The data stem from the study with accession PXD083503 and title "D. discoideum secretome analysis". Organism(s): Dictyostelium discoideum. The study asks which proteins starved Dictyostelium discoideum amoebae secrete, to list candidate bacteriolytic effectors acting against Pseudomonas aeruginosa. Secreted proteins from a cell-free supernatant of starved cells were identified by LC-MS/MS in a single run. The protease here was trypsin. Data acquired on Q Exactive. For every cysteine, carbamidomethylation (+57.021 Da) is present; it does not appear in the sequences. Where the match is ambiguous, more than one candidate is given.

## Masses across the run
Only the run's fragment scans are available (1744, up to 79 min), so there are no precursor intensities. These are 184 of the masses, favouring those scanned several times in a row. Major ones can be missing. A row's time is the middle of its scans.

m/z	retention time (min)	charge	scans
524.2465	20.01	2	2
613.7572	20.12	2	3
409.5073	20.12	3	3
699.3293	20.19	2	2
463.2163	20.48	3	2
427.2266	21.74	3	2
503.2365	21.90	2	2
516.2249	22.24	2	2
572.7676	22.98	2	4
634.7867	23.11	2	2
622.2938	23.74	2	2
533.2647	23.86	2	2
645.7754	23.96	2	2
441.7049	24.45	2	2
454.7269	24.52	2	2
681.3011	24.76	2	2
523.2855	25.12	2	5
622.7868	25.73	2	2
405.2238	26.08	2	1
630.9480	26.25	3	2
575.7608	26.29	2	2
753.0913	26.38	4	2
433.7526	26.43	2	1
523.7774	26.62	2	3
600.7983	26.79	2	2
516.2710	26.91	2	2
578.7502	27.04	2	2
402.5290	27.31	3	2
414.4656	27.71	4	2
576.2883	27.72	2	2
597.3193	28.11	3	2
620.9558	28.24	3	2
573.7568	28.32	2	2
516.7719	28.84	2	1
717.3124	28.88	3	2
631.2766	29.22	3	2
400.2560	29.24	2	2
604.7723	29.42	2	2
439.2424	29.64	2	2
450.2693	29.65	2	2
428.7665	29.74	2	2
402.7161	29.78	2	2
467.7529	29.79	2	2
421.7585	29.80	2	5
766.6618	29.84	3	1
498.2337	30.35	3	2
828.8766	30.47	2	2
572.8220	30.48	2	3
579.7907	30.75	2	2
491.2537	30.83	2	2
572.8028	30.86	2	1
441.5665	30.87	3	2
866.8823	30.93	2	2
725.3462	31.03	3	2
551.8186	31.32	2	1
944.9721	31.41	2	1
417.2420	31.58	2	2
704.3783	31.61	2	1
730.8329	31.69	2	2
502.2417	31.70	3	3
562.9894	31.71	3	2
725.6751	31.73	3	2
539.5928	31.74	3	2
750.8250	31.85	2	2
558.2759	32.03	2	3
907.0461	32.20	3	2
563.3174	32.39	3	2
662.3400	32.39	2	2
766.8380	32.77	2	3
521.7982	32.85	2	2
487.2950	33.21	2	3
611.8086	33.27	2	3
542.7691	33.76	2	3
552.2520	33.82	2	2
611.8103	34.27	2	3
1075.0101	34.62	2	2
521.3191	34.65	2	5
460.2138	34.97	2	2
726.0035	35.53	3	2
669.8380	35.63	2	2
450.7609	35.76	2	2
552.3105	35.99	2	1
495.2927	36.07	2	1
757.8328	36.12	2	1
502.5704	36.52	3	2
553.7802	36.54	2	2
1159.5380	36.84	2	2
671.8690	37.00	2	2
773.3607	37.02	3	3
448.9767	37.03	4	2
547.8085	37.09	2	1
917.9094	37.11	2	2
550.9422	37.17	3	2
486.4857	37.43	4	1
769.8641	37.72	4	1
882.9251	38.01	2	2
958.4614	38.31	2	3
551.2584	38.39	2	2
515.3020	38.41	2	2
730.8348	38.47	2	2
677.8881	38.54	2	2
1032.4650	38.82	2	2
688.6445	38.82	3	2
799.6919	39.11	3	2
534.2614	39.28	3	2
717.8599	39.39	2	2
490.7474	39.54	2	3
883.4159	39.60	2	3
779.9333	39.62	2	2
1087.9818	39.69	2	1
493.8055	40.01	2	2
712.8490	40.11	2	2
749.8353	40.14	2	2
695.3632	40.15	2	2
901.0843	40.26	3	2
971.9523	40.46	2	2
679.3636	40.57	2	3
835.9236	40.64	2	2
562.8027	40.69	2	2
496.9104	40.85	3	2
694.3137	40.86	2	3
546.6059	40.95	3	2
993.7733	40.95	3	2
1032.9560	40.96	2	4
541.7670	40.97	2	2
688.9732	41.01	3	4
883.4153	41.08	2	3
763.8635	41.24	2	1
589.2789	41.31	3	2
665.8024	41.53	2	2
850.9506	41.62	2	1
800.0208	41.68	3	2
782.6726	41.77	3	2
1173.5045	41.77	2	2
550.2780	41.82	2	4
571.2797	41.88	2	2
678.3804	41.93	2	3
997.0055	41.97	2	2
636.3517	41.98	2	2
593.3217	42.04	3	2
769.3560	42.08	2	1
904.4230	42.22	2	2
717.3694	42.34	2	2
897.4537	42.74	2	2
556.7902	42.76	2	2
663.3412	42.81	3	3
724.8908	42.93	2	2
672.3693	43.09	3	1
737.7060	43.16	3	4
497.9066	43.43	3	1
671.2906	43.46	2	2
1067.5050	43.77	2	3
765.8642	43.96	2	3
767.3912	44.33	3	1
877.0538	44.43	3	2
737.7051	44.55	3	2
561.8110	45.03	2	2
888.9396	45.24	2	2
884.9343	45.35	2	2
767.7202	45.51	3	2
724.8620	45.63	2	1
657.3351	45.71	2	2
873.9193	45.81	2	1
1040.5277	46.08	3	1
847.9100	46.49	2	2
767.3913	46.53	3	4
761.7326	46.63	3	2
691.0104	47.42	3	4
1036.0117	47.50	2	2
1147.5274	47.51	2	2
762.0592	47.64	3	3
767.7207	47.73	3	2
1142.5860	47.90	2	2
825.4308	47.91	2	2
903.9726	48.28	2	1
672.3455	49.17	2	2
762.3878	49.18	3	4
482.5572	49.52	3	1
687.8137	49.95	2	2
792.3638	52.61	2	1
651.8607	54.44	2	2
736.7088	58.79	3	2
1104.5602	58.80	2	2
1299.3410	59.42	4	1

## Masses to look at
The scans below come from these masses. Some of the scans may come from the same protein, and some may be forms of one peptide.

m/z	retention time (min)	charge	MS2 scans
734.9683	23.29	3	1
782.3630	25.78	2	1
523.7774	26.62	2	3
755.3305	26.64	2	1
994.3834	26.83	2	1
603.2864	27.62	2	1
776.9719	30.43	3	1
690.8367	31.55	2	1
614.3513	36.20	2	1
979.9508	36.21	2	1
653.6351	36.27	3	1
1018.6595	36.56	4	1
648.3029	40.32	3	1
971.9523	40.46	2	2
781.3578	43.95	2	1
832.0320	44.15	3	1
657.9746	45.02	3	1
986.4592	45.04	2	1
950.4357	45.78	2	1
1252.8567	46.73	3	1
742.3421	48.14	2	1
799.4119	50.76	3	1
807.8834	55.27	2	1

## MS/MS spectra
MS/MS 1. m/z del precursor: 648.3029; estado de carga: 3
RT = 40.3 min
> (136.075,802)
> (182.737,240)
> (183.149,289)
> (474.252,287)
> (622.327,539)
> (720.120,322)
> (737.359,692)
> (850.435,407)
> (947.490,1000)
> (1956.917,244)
Best match: TGEQTQMGYPLDNAVYR
Certainty: very likely
Source protein: Peptidase C45 hydrolase domain-containing protein (DDB_G0286197, Q54M57)
Annotation:
* 622.327 = y5
* 737.359 = y6
* 850.435 = y7
* 947.490 = y8
* 474.252 = y8^2
* 136.075 = immonium Y

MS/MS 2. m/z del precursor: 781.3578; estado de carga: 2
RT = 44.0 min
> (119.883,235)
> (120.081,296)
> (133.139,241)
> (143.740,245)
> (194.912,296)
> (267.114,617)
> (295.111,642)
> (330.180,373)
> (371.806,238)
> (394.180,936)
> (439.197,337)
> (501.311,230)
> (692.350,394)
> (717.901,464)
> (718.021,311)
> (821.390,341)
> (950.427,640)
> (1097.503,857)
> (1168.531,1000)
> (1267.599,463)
Best match: M(+15.99)FVAFEEGFGQQR
Certainty: near certain
Source protein: Peptidase C45 hydrolase domain-containing protein (DDB_G0286197, Q54M57)
Annotation:
* 692.350 = y6
* 821.390 = y7
* 950.427 = y8
* 1097.503 = y9
* 1168.531 = y10
* 1267.599 = y11
* 295.111 = b2
* 394.180 = b3
* 330.180 = b3-CH4SO
* 267.114 = a2
* 120.081 = immonium F

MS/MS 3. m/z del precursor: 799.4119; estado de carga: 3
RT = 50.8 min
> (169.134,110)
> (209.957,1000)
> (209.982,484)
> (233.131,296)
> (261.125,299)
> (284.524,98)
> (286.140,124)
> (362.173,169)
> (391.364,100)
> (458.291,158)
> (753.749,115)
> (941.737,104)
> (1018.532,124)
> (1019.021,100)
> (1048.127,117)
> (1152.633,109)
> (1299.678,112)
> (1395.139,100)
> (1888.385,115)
Best match: M(+15.99)ITPSLFQYFYQTSSKPLTK
Certainty: very likely
Source protein: Protein psiH (psiH, Q94494)
Annotation:
* 458.291 = y4
* 1152.633 = y10
* 1299.678 = y11
* 261.125 = b2
* 362.173 = b3
* 233.131 = a2
* 286.140 = int. TPS

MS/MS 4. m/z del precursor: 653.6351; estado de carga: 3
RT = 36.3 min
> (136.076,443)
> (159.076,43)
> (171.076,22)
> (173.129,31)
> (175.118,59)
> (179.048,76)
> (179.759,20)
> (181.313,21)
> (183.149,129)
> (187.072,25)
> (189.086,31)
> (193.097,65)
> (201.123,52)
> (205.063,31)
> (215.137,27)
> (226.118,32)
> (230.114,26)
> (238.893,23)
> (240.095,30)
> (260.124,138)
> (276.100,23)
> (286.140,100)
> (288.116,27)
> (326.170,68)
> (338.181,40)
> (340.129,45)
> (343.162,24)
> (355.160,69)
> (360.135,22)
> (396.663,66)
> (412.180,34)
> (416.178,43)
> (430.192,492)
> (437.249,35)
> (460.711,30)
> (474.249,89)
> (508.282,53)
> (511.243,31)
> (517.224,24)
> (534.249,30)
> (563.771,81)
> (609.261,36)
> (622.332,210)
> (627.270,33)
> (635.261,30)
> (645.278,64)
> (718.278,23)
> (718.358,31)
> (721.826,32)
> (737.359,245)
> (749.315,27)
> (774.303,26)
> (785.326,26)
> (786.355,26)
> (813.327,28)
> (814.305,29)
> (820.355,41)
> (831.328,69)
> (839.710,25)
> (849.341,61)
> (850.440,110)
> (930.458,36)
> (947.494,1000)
Compared with scan 1, this peptide measures about 16.00 Da heavier. The peaks in common include scan 1's y5, y6, y7, y8 and y8^2.
Best match: TGEQTQM(+15.99)GYPLDNAVYR
Certainty: near certain
Source protein: Peptidase C45 hydrolase domain-containing protein (DDB_G0286197, Q54M57)
Annotation:
* 175.118 = y1
* 338.181 = y2
* 437.249 = y3
* 508.282 = y4
* 622.332 = y5
* 737.359 = y6
* 850.440 = y7
* 947.494 = y8
* 474.249 = y8^2
* 721.826 = y12^2
* 159.076 = b2
* 288.116 = b3
* 416.178 = b4
* 517.224 = b5
* 645.278 = b6
* 849.341 = b8
* 930.458 = y8-NH3
* 627.270 = b6-H2O
* 774.303 = b7-H2O
* 831.328 = b8-H2O
* 260.124 = a3
* 187.072 = int. GE
* 205.063 = int. M(+15.99)G
* 230.114 = int. QT
* 276.100 = int. QM(+15.99)
* 326.170 = int. PLD
* 343.162 = int. LDN
* 136.076 = immonium Y

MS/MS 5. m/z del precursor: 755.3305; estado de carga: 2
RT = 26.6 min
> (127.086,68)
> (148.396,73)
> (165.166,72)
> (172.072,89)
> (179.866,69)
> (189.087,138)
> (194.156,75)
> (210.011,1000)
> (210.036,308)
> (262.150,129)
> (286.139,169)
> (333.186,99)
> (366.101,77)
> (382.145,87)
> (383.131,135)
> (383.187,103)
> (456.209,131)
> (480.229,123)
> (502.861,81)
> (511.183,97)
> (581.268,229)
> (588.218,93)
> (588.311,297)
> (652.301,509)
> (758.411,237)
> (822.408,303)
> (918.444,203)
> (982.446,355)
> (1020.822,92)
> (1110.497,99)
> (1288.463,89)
Best match: none found

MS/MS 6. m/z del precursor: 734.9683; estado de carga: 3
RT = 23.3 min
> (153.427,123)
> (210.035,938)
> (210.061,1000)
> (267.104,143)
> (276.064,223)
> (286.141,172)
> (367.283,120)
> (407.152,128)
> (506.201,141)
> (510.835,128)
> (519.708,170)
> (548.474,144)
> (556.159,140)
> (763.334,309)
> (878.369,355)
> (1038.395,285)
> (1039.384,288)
Best match: SKCTGVCDTGVCDGGDCVQK
Certainty: toss-up
Source protein: Protein psiH (psiH, Q94494), if the peptide is right
Annotation:
* 763.334 = y7
* 878.369 = y8
* 1038.395 = y9
* 519.708 = y9^2

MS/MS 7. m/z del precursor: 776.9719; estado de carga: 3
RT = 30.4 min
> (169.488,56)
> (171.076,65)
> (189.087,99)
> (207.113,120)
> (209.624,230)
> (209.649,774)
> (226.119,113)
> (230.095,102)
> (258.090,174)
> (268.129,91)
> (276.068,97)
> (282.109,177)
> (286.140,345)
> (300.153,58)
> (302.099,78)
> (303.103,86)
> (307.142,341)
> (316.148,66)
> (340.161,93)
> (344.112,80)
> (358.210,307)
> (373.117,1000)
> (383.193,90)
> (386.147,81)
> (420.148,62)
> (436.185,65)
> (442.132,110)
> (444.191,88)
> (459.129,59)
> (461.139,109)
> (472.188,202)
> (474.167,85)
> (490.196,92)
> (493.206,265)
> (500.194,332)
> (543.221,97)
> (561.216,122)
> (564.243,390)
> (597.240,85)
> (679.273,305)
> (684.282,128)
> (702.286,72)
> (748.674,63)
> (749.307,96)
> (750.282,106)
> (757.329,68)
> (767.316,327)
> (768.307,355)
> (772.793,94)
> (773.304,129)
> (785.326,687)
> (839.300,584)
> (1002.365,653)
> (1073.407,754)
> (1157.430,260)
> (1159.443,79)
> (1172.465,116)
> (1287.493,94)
Best match: CPQNPSTPCDVAYCDAGECK
Certainty: near certain
Source protein: Protein psiH (psiH, Q94494)
Annotation:
* 307.142 = y2
* 436.185 = y3
* 493.206 = y4
* 564.243 = y5
* 679.273 = y6
* 839.300 = y7
* 420.148 = y7^2
* 1002.365 = y8
* 1073.407 = y9
* 1172.465 = y10
* 1287.493 = y11
* 772.793 = y13^2
* 258.090 = b2
* 386.147 = b3
* 500.194 = b4
* 597.240 = b5
* 684.282 = b6
* 785.326 = b7
* 1157.430 = b10
* 767.316 = b7-H2O
* 230.095 = a2
* 757.329 = a7
* 171.076 = int. ST-H2O
* 189.087 = int. ST
* 226.119 = int. PQ
* 268.129 = int. PST-H2O
* 286.140 = int. PST
* 340.161 = int. PQN
* 373.117 = int. PCD
* 383.193 = int. PSTP
* 472.188 = int. PCDV
* 474.167 = int. TPCD
* 543.221 = int. PSTPC

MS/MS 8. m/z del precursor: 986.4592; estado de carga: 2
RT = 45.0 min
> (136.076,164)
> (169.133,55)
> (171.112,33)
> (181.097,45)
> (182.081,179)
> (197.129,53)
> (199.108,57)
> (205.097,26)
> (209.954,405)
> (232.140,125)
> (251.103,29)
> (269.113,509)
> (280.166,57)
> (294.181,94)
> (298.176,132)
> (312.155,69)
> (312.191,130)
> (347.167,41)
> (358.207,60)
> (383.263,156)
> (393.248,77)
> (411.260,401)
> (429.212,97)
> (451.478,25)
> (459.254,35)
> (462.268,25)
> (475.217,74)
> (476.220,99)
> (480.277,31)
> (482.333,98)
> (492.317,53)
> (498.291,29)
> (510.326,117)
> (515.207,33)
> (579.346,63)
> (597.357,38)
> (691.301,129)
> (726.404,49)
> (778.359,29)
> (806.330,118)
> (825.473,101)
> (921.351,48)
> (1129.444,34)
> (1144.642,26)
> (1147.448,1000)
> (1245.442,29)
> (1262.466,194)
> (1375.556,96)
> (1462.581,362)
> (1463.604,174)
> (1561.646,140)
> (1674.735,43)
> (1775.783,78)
Best match: VPTLVSLDPEDDTNEDGR
Certainty: near certain
Source protein: Protein psiH (psiH, Q94494)
Annotation:
* 232.140 = y2
* 347.167 = y3
* 691.301 = y6
* 806.330 = y7
* 921.351 = y8
* 1147.448 = y10
* 1262.466 = y11
* 1375.556 = y12
* 1462.581 = y13
* 1561.646 = y14
* 1674.735 = y15
* 1775.783 = y16
* 197.129 = b2
* 298.176 = b3
* 411.260 = b4
* 510.326 = b5
* 597.357 = b6
* 825.473 = b8
* 1129.444 = y10-H2O
* 1245.442 = y11-NH3
* 280.166 = b3-H2O
* 393.248 = b4-H2O
* 492.317 = b5-H2O
* 579.346 = b6-H2O
* 169.133 = a2
* 383.263 = a4
* 482.333 = a5
* 171.112 = int. PT-CO
* 181.097 = int. PT-H2O
* 199.108 = int. PT
* 294.181 = int. PTL-H2O
* 312.191 = int. PTL
* 498.291 = int. PTLVS

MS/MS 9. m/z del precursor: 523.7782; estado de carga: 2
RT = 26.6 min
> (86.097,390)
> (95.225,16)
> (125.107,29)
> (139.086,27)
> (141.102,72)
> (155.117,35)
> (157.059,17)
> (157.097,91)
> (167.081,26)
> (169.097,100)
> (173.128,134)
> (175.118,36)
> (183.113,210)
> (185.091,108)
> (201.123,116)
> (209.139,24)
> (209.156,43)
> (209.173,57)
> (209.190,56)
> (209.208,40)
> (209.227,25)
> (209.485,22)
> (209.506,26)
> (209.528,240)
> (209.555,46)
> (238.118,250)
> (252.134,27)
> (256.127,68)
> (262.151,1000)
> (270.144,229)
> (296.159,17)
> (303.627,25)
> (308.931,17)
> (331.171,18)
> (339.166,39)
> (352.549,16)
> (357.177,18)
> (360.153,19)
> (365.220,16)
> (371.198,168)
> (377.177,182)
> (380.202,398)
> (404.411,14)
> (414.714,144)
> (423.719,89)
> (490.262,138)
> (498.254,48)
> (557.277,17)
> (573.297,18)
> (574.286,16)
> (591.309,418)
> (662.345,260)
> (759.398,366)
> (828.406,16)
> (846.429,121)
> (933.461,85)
Best match: LSVQDLESR
Certainty: long shot
Source protein: PARP catalytic domain-containing protein (DDB_G0288069, Q54JG8), if the peptide is right
Annotation:
* 175.118 = y1
* 262.151 = y2
* 846.429 = y7
* 423.719 = y7^2
* 933.461 = y8
* 201.123 = b2
* 414.714 = y7-H2O^2
* 183.113 = b2-H2O
* 173.128 = a2
* 357.177 = int. QDL
* 86.097 = immonium L/I

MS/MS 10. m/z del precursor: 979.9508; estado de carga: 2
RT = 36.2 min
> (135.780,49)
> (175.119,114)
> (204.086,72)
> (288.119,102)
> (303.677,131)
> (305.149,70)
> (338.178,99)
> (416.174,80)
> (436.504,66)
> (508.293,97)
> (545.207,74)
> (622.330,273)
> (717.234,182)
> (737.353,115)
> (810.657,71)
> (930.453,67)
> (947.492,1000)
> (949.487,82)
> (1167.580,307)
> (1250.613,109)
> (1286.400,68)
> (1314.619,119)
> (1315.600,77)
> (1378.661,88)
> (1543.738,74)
Same neutral mass as scan 4, in a different charge state and at about the same time. Shared peaks include scan 4's b3, b4, y1, y2, y4, y5, y6 and y8.
Best match: TGEQTQM(+15.99)GYPLDNAVYR
Certainty: near certain
Source protein: Peptidase C45 hydrolase domain-containing protein (DDB_G0286197, Q54M57)
Annotation:
* 175.119 = y1
* 338.178 = y2
* 508.293 = y4
* 622.330 = y5
* 737.353 = y6
* 947.492 = y8
* 1167.580 = y10
* 1314.619 = y11
* 1543.738 = y13
* 288.119 = b3
* 416.174 = b4
* 930.453 = y8-NH3
* 1250.613 = y11-CH4SO

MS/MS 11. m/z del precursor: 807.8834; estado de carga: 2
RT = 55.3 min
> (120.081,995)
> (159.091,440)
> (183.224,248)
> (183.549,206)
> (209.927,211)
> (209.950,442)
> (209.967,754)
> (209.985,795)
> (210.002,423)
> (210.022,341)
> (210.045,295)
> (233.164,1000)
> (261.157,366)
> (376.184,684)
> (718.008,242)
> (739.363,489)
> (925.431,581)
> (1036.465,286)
Best match: FLDWQWNDYLSK
Certainty: very likely
Source protein: Peptidase C45 hydrolase domain-containing protein (DDB_G0286197, Q54M57)
Annotation:
* 739.363 = y6
* 925.431 = y7
* 261.157 = b2
* 376.184 = b3
* 1036.465 = y8-NH3
* 233.164 = a2
* 120.081 = immonium F
* 159.091 = immonium W

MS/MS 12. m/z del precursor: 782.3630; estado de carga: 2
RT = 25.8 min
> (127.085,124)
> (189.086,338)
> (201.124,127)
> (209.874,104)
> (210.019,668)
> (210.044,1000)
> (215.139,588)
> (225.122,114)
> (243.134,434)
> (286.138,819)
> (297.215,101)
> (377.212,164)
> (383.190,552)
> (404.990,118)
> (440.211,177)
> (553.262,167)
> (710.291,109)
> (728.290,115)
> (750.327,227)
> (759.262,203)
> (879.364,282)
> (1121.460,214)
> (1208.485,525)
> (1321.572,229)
Best match: EIISNQEEEDTTR
Certainty: near certain
Source protein: Peptidase C45 hydrolase domain-containing protein (DDB_G0286197, Q54M57)
Annotation:
* 377.212 = y3
* 750.327 = y6
* 879.364 = y7
* 1121.460 = y9
* 1208.485 = y10
* 1321.572 = y11
* 243.134 = b2
* 225.122 = b2-H2O
* 215.139 = a2

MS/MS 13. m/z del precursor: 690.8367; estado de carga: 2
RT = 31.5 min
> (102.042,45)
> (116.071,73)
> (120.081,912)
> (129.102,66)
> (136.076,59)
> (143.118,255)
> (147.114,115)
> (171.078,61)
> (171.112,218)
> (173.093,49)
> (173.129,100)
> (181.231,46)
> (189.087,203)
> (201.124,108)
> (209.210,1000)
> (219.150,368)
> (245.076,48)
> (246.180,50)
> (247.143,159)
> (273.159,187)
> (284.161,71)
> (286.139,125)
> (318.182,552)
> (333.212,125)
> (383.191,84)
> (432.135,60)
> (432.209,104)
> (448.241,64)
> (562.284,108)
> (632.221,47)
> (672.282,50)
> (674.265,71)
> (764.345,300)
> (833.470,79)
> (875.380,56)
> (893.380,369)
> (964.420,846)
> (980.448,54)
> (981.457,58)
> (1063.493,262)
Best match: GIFVAESDNDSVK
Certainty: near certain
Source protein: Peptidase C45 hydrolase domain-containing protein (DDB_G0286197, Q54M57)
Annotation:
* 147.114 = y1
* 246.180 = y2
* 333.212 = y3
* 448.241 = y4
* 562.284 = y5
* 764.345 = y7
* 893.380 = y8
* 964.420 = y9
* 1063.493 = y10
* 171.112 = b2
* 318.182 = b3
* 129.102 = y1-H2O
* 875.380 = y8-H2O
* 143.118 = a2
* 219.150 = int. FV-CO
* 247.143 = int. FV
* 432.135 = int. SDND
* 120.081 = immonium F

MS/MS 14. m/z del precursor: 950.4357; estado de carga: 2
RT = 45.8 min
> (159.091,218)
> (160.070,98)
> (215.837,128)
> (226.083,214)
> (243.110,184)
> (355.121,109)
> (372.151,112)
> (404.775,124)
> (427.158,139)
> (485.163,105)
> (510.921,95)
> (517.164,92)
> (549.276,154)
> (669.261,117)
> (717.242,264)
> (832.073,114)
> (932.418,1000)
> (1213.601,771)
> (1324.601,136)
Best match: QNEWEPAIPNGDSWTR
Certainty: very likely
Source protein: Peptidase C45 hydrolase domain-containing protein (DDB_G0286197, Q54M57)
Annotation:
* 549.276 = y4
* 932.418 = y8
* 1213.601 = y11
* 243.110 = b2
* 372.151 = b3
* 226.083 = b2-NH3
* 355.121 = b3-NH3
* 669.261 = b5-H2O
* 159.091 = immonium W

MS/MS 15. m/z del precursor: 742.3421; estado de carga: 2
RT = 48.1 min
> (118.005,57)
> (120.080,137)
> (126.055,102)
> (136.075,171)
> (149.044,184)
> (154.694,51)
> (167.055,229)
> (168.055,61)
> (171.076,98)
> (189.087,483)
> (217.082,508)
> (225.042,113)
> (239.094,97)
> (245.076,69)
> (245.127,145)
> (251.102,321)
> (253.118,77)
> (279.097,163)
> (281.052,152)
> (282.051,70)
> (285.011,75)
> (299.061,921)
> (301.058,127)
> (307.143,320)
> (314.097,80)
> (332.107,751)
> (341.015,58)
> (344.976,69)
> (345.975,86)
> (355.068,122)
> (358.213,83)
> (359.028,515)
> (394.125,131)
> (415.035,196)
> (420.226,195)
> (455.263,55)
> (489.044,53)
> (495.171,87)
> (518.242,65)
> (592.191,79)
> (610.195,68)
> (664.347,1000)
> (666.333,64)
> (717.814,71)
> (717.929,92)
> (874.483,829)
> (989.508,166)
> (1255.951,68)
Best match: SEDYDPLPFICK
Certainty: near certain
Source protein: Protein psiH (psiH, Q94494)
Annotation:
* 307.143 = y2
* 420.226 = y3
* 664.347 = y5
* 874.483 = y7
* 989.508 = y8
* 217.082 = b2
* 332.107 = b3
* 495.171 = b4
* 610.195 = b5
* 314.097 = b3-H2O
* 592.191 = b5-H2O
* 189.087 = a2
* 245.076 = int. ED
* 245.127 = int. PF
* 251.102 = int. DY-CO
* 279.097 = int. DY
* 358.213 = int. LPF
* 394.125 = int. DYD
* 455.263 = int. PLPF
* 518.242 = int. PFIC
* 120.080 = immonium F
* 136.075 = immonium Y

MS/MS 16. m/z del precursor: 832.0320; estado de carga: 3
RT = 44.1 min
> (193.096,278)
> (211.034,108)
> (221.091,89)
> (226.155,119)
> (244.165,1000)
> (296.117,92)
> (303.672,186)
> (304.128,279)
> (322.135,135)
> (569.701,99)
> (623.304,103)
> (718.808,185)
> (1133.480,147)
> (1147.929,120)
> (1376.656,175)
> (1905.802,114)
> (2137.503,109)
Best match: GYTAFFSDNDPNEHYIYTDPK
Certainty: very likely
Source protein: Peptidase C45 hydrolase domain-containing protein (DDB_G0286197, Q54M57)
Annotation:
* 244.165 = y2
* 623.304 = y5
* 1376.656 = y11
* 221.091 = b2
* 322.135 = b3
* 226.155 = y2-H2O
* 304.128 = b3-H2O
* 193.096 = a2

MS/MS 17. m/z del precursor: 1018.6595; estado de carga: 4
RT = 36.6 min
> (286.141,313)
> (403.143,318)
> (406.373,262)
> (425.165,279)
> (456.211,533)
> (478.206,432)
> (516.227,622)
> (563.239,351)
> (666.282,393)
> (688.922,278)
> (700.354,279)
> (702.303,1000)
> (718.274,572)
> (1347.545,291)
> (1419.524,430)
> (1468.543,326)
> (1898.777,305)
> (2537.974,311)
Best match: ITDADIAPYCSHTDVSCPDPDLCNNNNCDASTGNCK
Certainty: toss-up
Source protein: Protein psiH (psiH, Q94494), if the peptide is right
Annotation:
* 478.206 = y4
* 666.282 = y6
* 1468.543 = y13
* 516.227 = b5
* 403.143 = int. TDAD
* 425.165 = int. PDPD

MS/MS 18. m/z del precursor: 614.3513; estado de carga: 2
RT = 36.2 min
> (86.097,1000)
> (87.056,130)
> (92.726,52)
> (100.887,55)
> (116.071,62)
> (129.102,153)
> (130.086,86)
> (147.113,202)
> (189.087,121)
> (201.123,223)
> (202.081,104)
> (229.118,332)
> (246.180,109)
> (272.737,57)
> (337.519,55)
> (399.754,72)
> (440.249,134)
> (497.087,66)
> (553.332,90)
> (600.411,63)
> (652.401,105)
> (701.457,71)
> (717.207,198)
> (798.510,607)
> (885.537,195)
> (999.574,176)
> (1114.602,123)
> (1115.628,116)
Best match: IDNSPTLQLVK
Certainty: near certain
Source protein: Peptidase C45 hydrolase domain-containing protein (DDB_G0286197, Q54M57)
Annotation:
* 147.113 = y1
* 246.180 = y2
* 600.411 = y5
* 701.457 = y6
* 798.510 = y7
* 399.754 = y7^2
* 885.537 = y8
* 999.574 = y9
* 1114.602 = y10
* 229.118 = b2
* 129.102 = y1-H2O
* 130.086 = y1-NH3
* 201.123 = a2
* 202.081 = int. NS
* 440.249 = int. PTLQ
* 553.332 = int. PTLQL
* 652.401 = int. PTLQLV
* 86.097 = immonium L/I
* 87.056 = immonium N

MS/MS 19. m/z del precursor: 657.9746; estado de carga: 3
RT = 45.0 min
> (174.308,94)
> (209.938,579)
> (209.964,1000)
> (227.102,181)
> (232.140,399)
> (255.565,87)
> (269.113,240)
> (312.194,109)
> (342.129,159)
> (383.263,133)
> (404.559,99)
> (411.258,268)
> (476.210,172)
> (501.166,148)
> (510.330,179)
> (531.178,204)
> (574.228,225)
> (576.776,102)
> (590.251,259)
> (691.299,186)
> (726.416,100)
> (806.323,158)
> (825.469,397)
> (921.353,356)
The same neutral mass as scan 8, at another charge and at about the same time. The peaks in common include that scan's b4, b5, b8, y2, y6, y7 and y8.
Best match: VPTLVSLDPEDDTNEDGR
Certainty: near certain
Source protein: Protein psiH (psiH, Q94494)
Annotation:
* 232.140 = y2
* 476.210 = y4
* 590.251 = y5
* 691.299 = y6
* 806.323 = y7
* 921.353 = y8
* 574.228 = y10^2
* 411.258 = b4
* 510.330 = b5
* 825.469 = b8
* 383.263 = a4
* 227.102 = int. PE
* 342.129 = int. DPE

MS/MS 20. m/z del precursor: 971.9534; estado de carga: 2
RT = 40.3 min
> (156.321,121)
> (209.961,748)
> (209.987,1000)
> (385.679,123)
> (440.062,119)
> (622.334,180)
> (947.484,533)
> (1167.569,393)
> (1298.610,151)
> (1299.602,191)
Compared with scan 10, the neutral mass is about 15.99 Da lighter. Recurring here: that scan's y5, y8 and y10. Moved by the same mass: that scan's y11 to 1298.610.
Best match: TGEQTQMGYPLDNAVYR
Certainty: very likely
Source protein: Peptidase C45 hydrolase domain-containing protein (DDB_G0286197, Q54M57)
Annotation:
* 622.334 = y5
* 947.484 = y8
* 1167.569 = y10
* 1298.610 = y11
* 1299.602 = y11 13C

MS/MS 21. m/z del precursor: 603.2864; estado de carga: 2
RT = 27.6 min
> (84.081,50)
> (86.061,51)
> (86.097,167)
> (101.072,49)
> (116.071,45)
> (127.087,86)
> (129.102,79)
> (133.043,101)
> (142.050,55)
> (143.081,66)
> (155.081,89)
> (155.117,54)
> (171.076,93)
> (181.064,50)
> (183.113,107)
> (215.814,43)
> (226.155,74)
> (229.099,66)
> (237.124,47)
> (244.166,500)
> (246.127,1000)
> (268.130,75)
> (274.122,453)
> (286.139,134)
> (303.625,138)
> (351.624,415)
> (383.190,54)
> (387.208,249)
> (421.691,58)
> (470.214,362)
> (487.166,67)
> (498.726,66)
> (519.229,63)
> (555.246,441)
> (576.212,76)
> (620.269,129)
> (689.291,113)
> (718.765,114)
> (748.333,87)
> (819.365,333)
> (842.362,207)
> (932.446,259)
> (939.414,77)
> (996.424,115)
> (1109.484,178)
Best match: CLLAQTCDPK
Certainty: near certain
Source protein: Protein psiH (psiH, Q94494)
Annotation:
* 244.166 = y2
* 519.229 = y4
* 620.269 = y5
* 748.333 = y6
* 819.365 = y7
* 932.446 = y8
* 274.122 = b2
* 387.208 = b3
* 129.102 = y1-H2O
* 226.155 = y2-H2O
* 133.043 = a1
* 246.127 = a2
* 84.081 = immonium K-NH3
* 86.097 = immonium L/I
* 101.072 = immonium Q

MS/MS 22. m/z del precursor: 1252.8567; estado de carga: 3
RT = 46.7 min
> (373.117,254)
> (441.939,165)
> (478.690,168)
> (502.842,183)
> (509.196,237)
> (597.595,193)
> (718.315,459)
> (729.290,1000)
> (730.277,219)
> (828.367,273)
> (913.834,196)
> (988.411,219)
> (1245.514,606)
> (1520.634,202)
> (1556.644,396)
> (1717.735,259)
Best match: CIQFSCNEATGCQQSAVVCPDVGSCLVGYCDSK
Certainty: toss-up
Source protein: Protein psiH (psiH, Q94494), if the peptide is right
Annotation:
* 509.196 = y4
* 729.290 = y6
* 828.367 = y7
* 1245.514 = y11
* 1556.644 = y14
* 373.117 = int. CPD

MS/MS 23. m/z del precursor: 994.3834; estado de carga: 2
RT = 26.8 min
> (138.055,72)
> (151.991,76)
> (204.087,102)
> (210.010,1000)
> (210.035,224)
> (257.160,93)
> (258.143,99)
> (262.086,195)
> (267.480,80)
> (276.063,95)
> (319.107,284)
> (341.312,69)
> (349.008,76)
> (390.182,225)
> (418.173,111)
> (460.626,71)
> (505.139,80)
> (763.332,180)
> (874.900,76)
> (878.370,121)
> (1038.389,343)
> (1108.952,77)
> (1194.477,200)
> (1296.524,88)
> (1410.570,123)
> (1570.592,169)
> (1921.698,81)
Best match: CTGVCDTGVCDGGDCVQK
Certainty: very likely
Source protein: Protein psiH (psiH, Q94494)
Annotation:
* 763.332 = y7
* 878.370 = y8
* 1038.389 = y9
* 1194.477 = y11
* 1410.570 = y13
* 1570.592 = y14
* 262.086 = b2
* 319.107 = b3
* 418.173 = b4
* 257.160 = y2-H2O
* 258.143 = y2-NH3
* 390.182 = a4
* 276.063 = int. CD

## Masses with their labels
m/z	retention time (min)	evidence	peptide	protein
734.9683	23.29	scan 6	SKCTGVCDTGVCDGGDCVQK (uncertain)	psiH, if the peptide is right
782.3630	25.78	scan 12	EIISNQEEEDTTR	Peptidase C45 hydrolase domain-containing protein (Q54M57)
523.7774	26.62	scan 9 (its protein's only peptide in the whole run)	LSVQDLESR (only a guess)	PARP catalytic domain-containing protein (Q54JG8), if the peptide is right (rests on one peptide)
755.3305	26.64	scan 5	no label	-
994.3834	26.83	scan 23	CTGVCDTGVCDGGDCVQK	psiH
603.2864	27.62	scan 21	CLLAQTCDPK	psiH
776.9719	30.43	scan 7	CPQNPSTPCDVAYCDAGECK	psiH
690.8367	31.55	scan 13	GIFVAESDNDSVK	Peptidase C45 hydrolase domain-containing protein (Q54M57)
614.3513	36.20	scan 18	IDNSPTLQLVK	Peptidase C45 hydrolase domain-containing protein (Q54M57)
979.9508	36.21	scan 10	TGEQTQM(+15.99)GYPLDNAVYR	Peptidase C45 hydrolase domain-containing protein (Q54M57)
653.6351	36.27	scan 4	TGEQTQM(+15.99)GYPLDNAVYR	Peptidase C45 hydrolase domain-containing protein (Q54M57)
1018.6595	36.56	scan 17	ITDADIAPYCSHTDVSCPDPDLCNNNNCDASTGNCK (uncertain)	psiH, if the peptide is right
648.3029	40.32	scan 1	TGEQTQMGYPLDNAVYR	Peptidase C45 hydrolase domain-containing protein (Q54M57)
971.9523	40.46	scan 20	TGEQTQMGYPLDNAVYR	Peptidase C45 hydrolase domain-containing protein (Q54M57)
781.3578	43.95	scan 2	M(+15.99)FVAFEEGFGQQR	Peptidase C45 hydrolase domain-containing protein (Q54M57)
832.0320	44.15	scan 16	GYTAFFSDNDPNEHYIYTDPK	Peptidase C45 hydrolase domain-containing protein (Q54M57)
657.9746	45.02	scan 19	VPTLVSLDPEDDTNEDGR	psiH
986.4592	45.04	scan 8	VPTLVSLDPEDDTNEDGR	psiH
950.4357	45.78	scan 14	QNEWEPAIPNGDSWTR	Peptidase C45 hydrolase domain-containing protein (Q54M57)
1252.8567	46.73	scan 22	CIQFSCNEATGCQQSAVVCPDVGSCLVGYCDSK (uncertain)	psiH, if the peptide is right
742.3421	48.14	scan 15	SEDYDPLPFICK	psiH
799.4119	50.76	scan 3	M(+15.99)ITPSLFQYFYQTSSKPLTK	psiH
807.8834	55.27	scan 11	FLDWQWNDYLSK	Peptidase C45 hydrolase domain-containing protein (Q54M57)

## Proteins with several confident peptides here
- Scans 1, 2, 4, 10, 11, 12, 13, 14, 16, 18 and 20: 8 peptides of Peptidase C45 hydrolase domain-containing protein (DDB_G0286197, Q54M57). These scans cover residues 30-40, 107-118, 194-206, 278-290, 353-390, 401-416 and 486-498 of its 518 residues.
- Scans 3, 7, 8, 15, 19, 21 and 23: 6 peptides of Protein psiH (psiH, Q94494). These scans cover residues 63-100, 340-349, 358-375, 405-424 and 633-644 of its 715 residues. Scans 6, 17 and 22 may belong here too.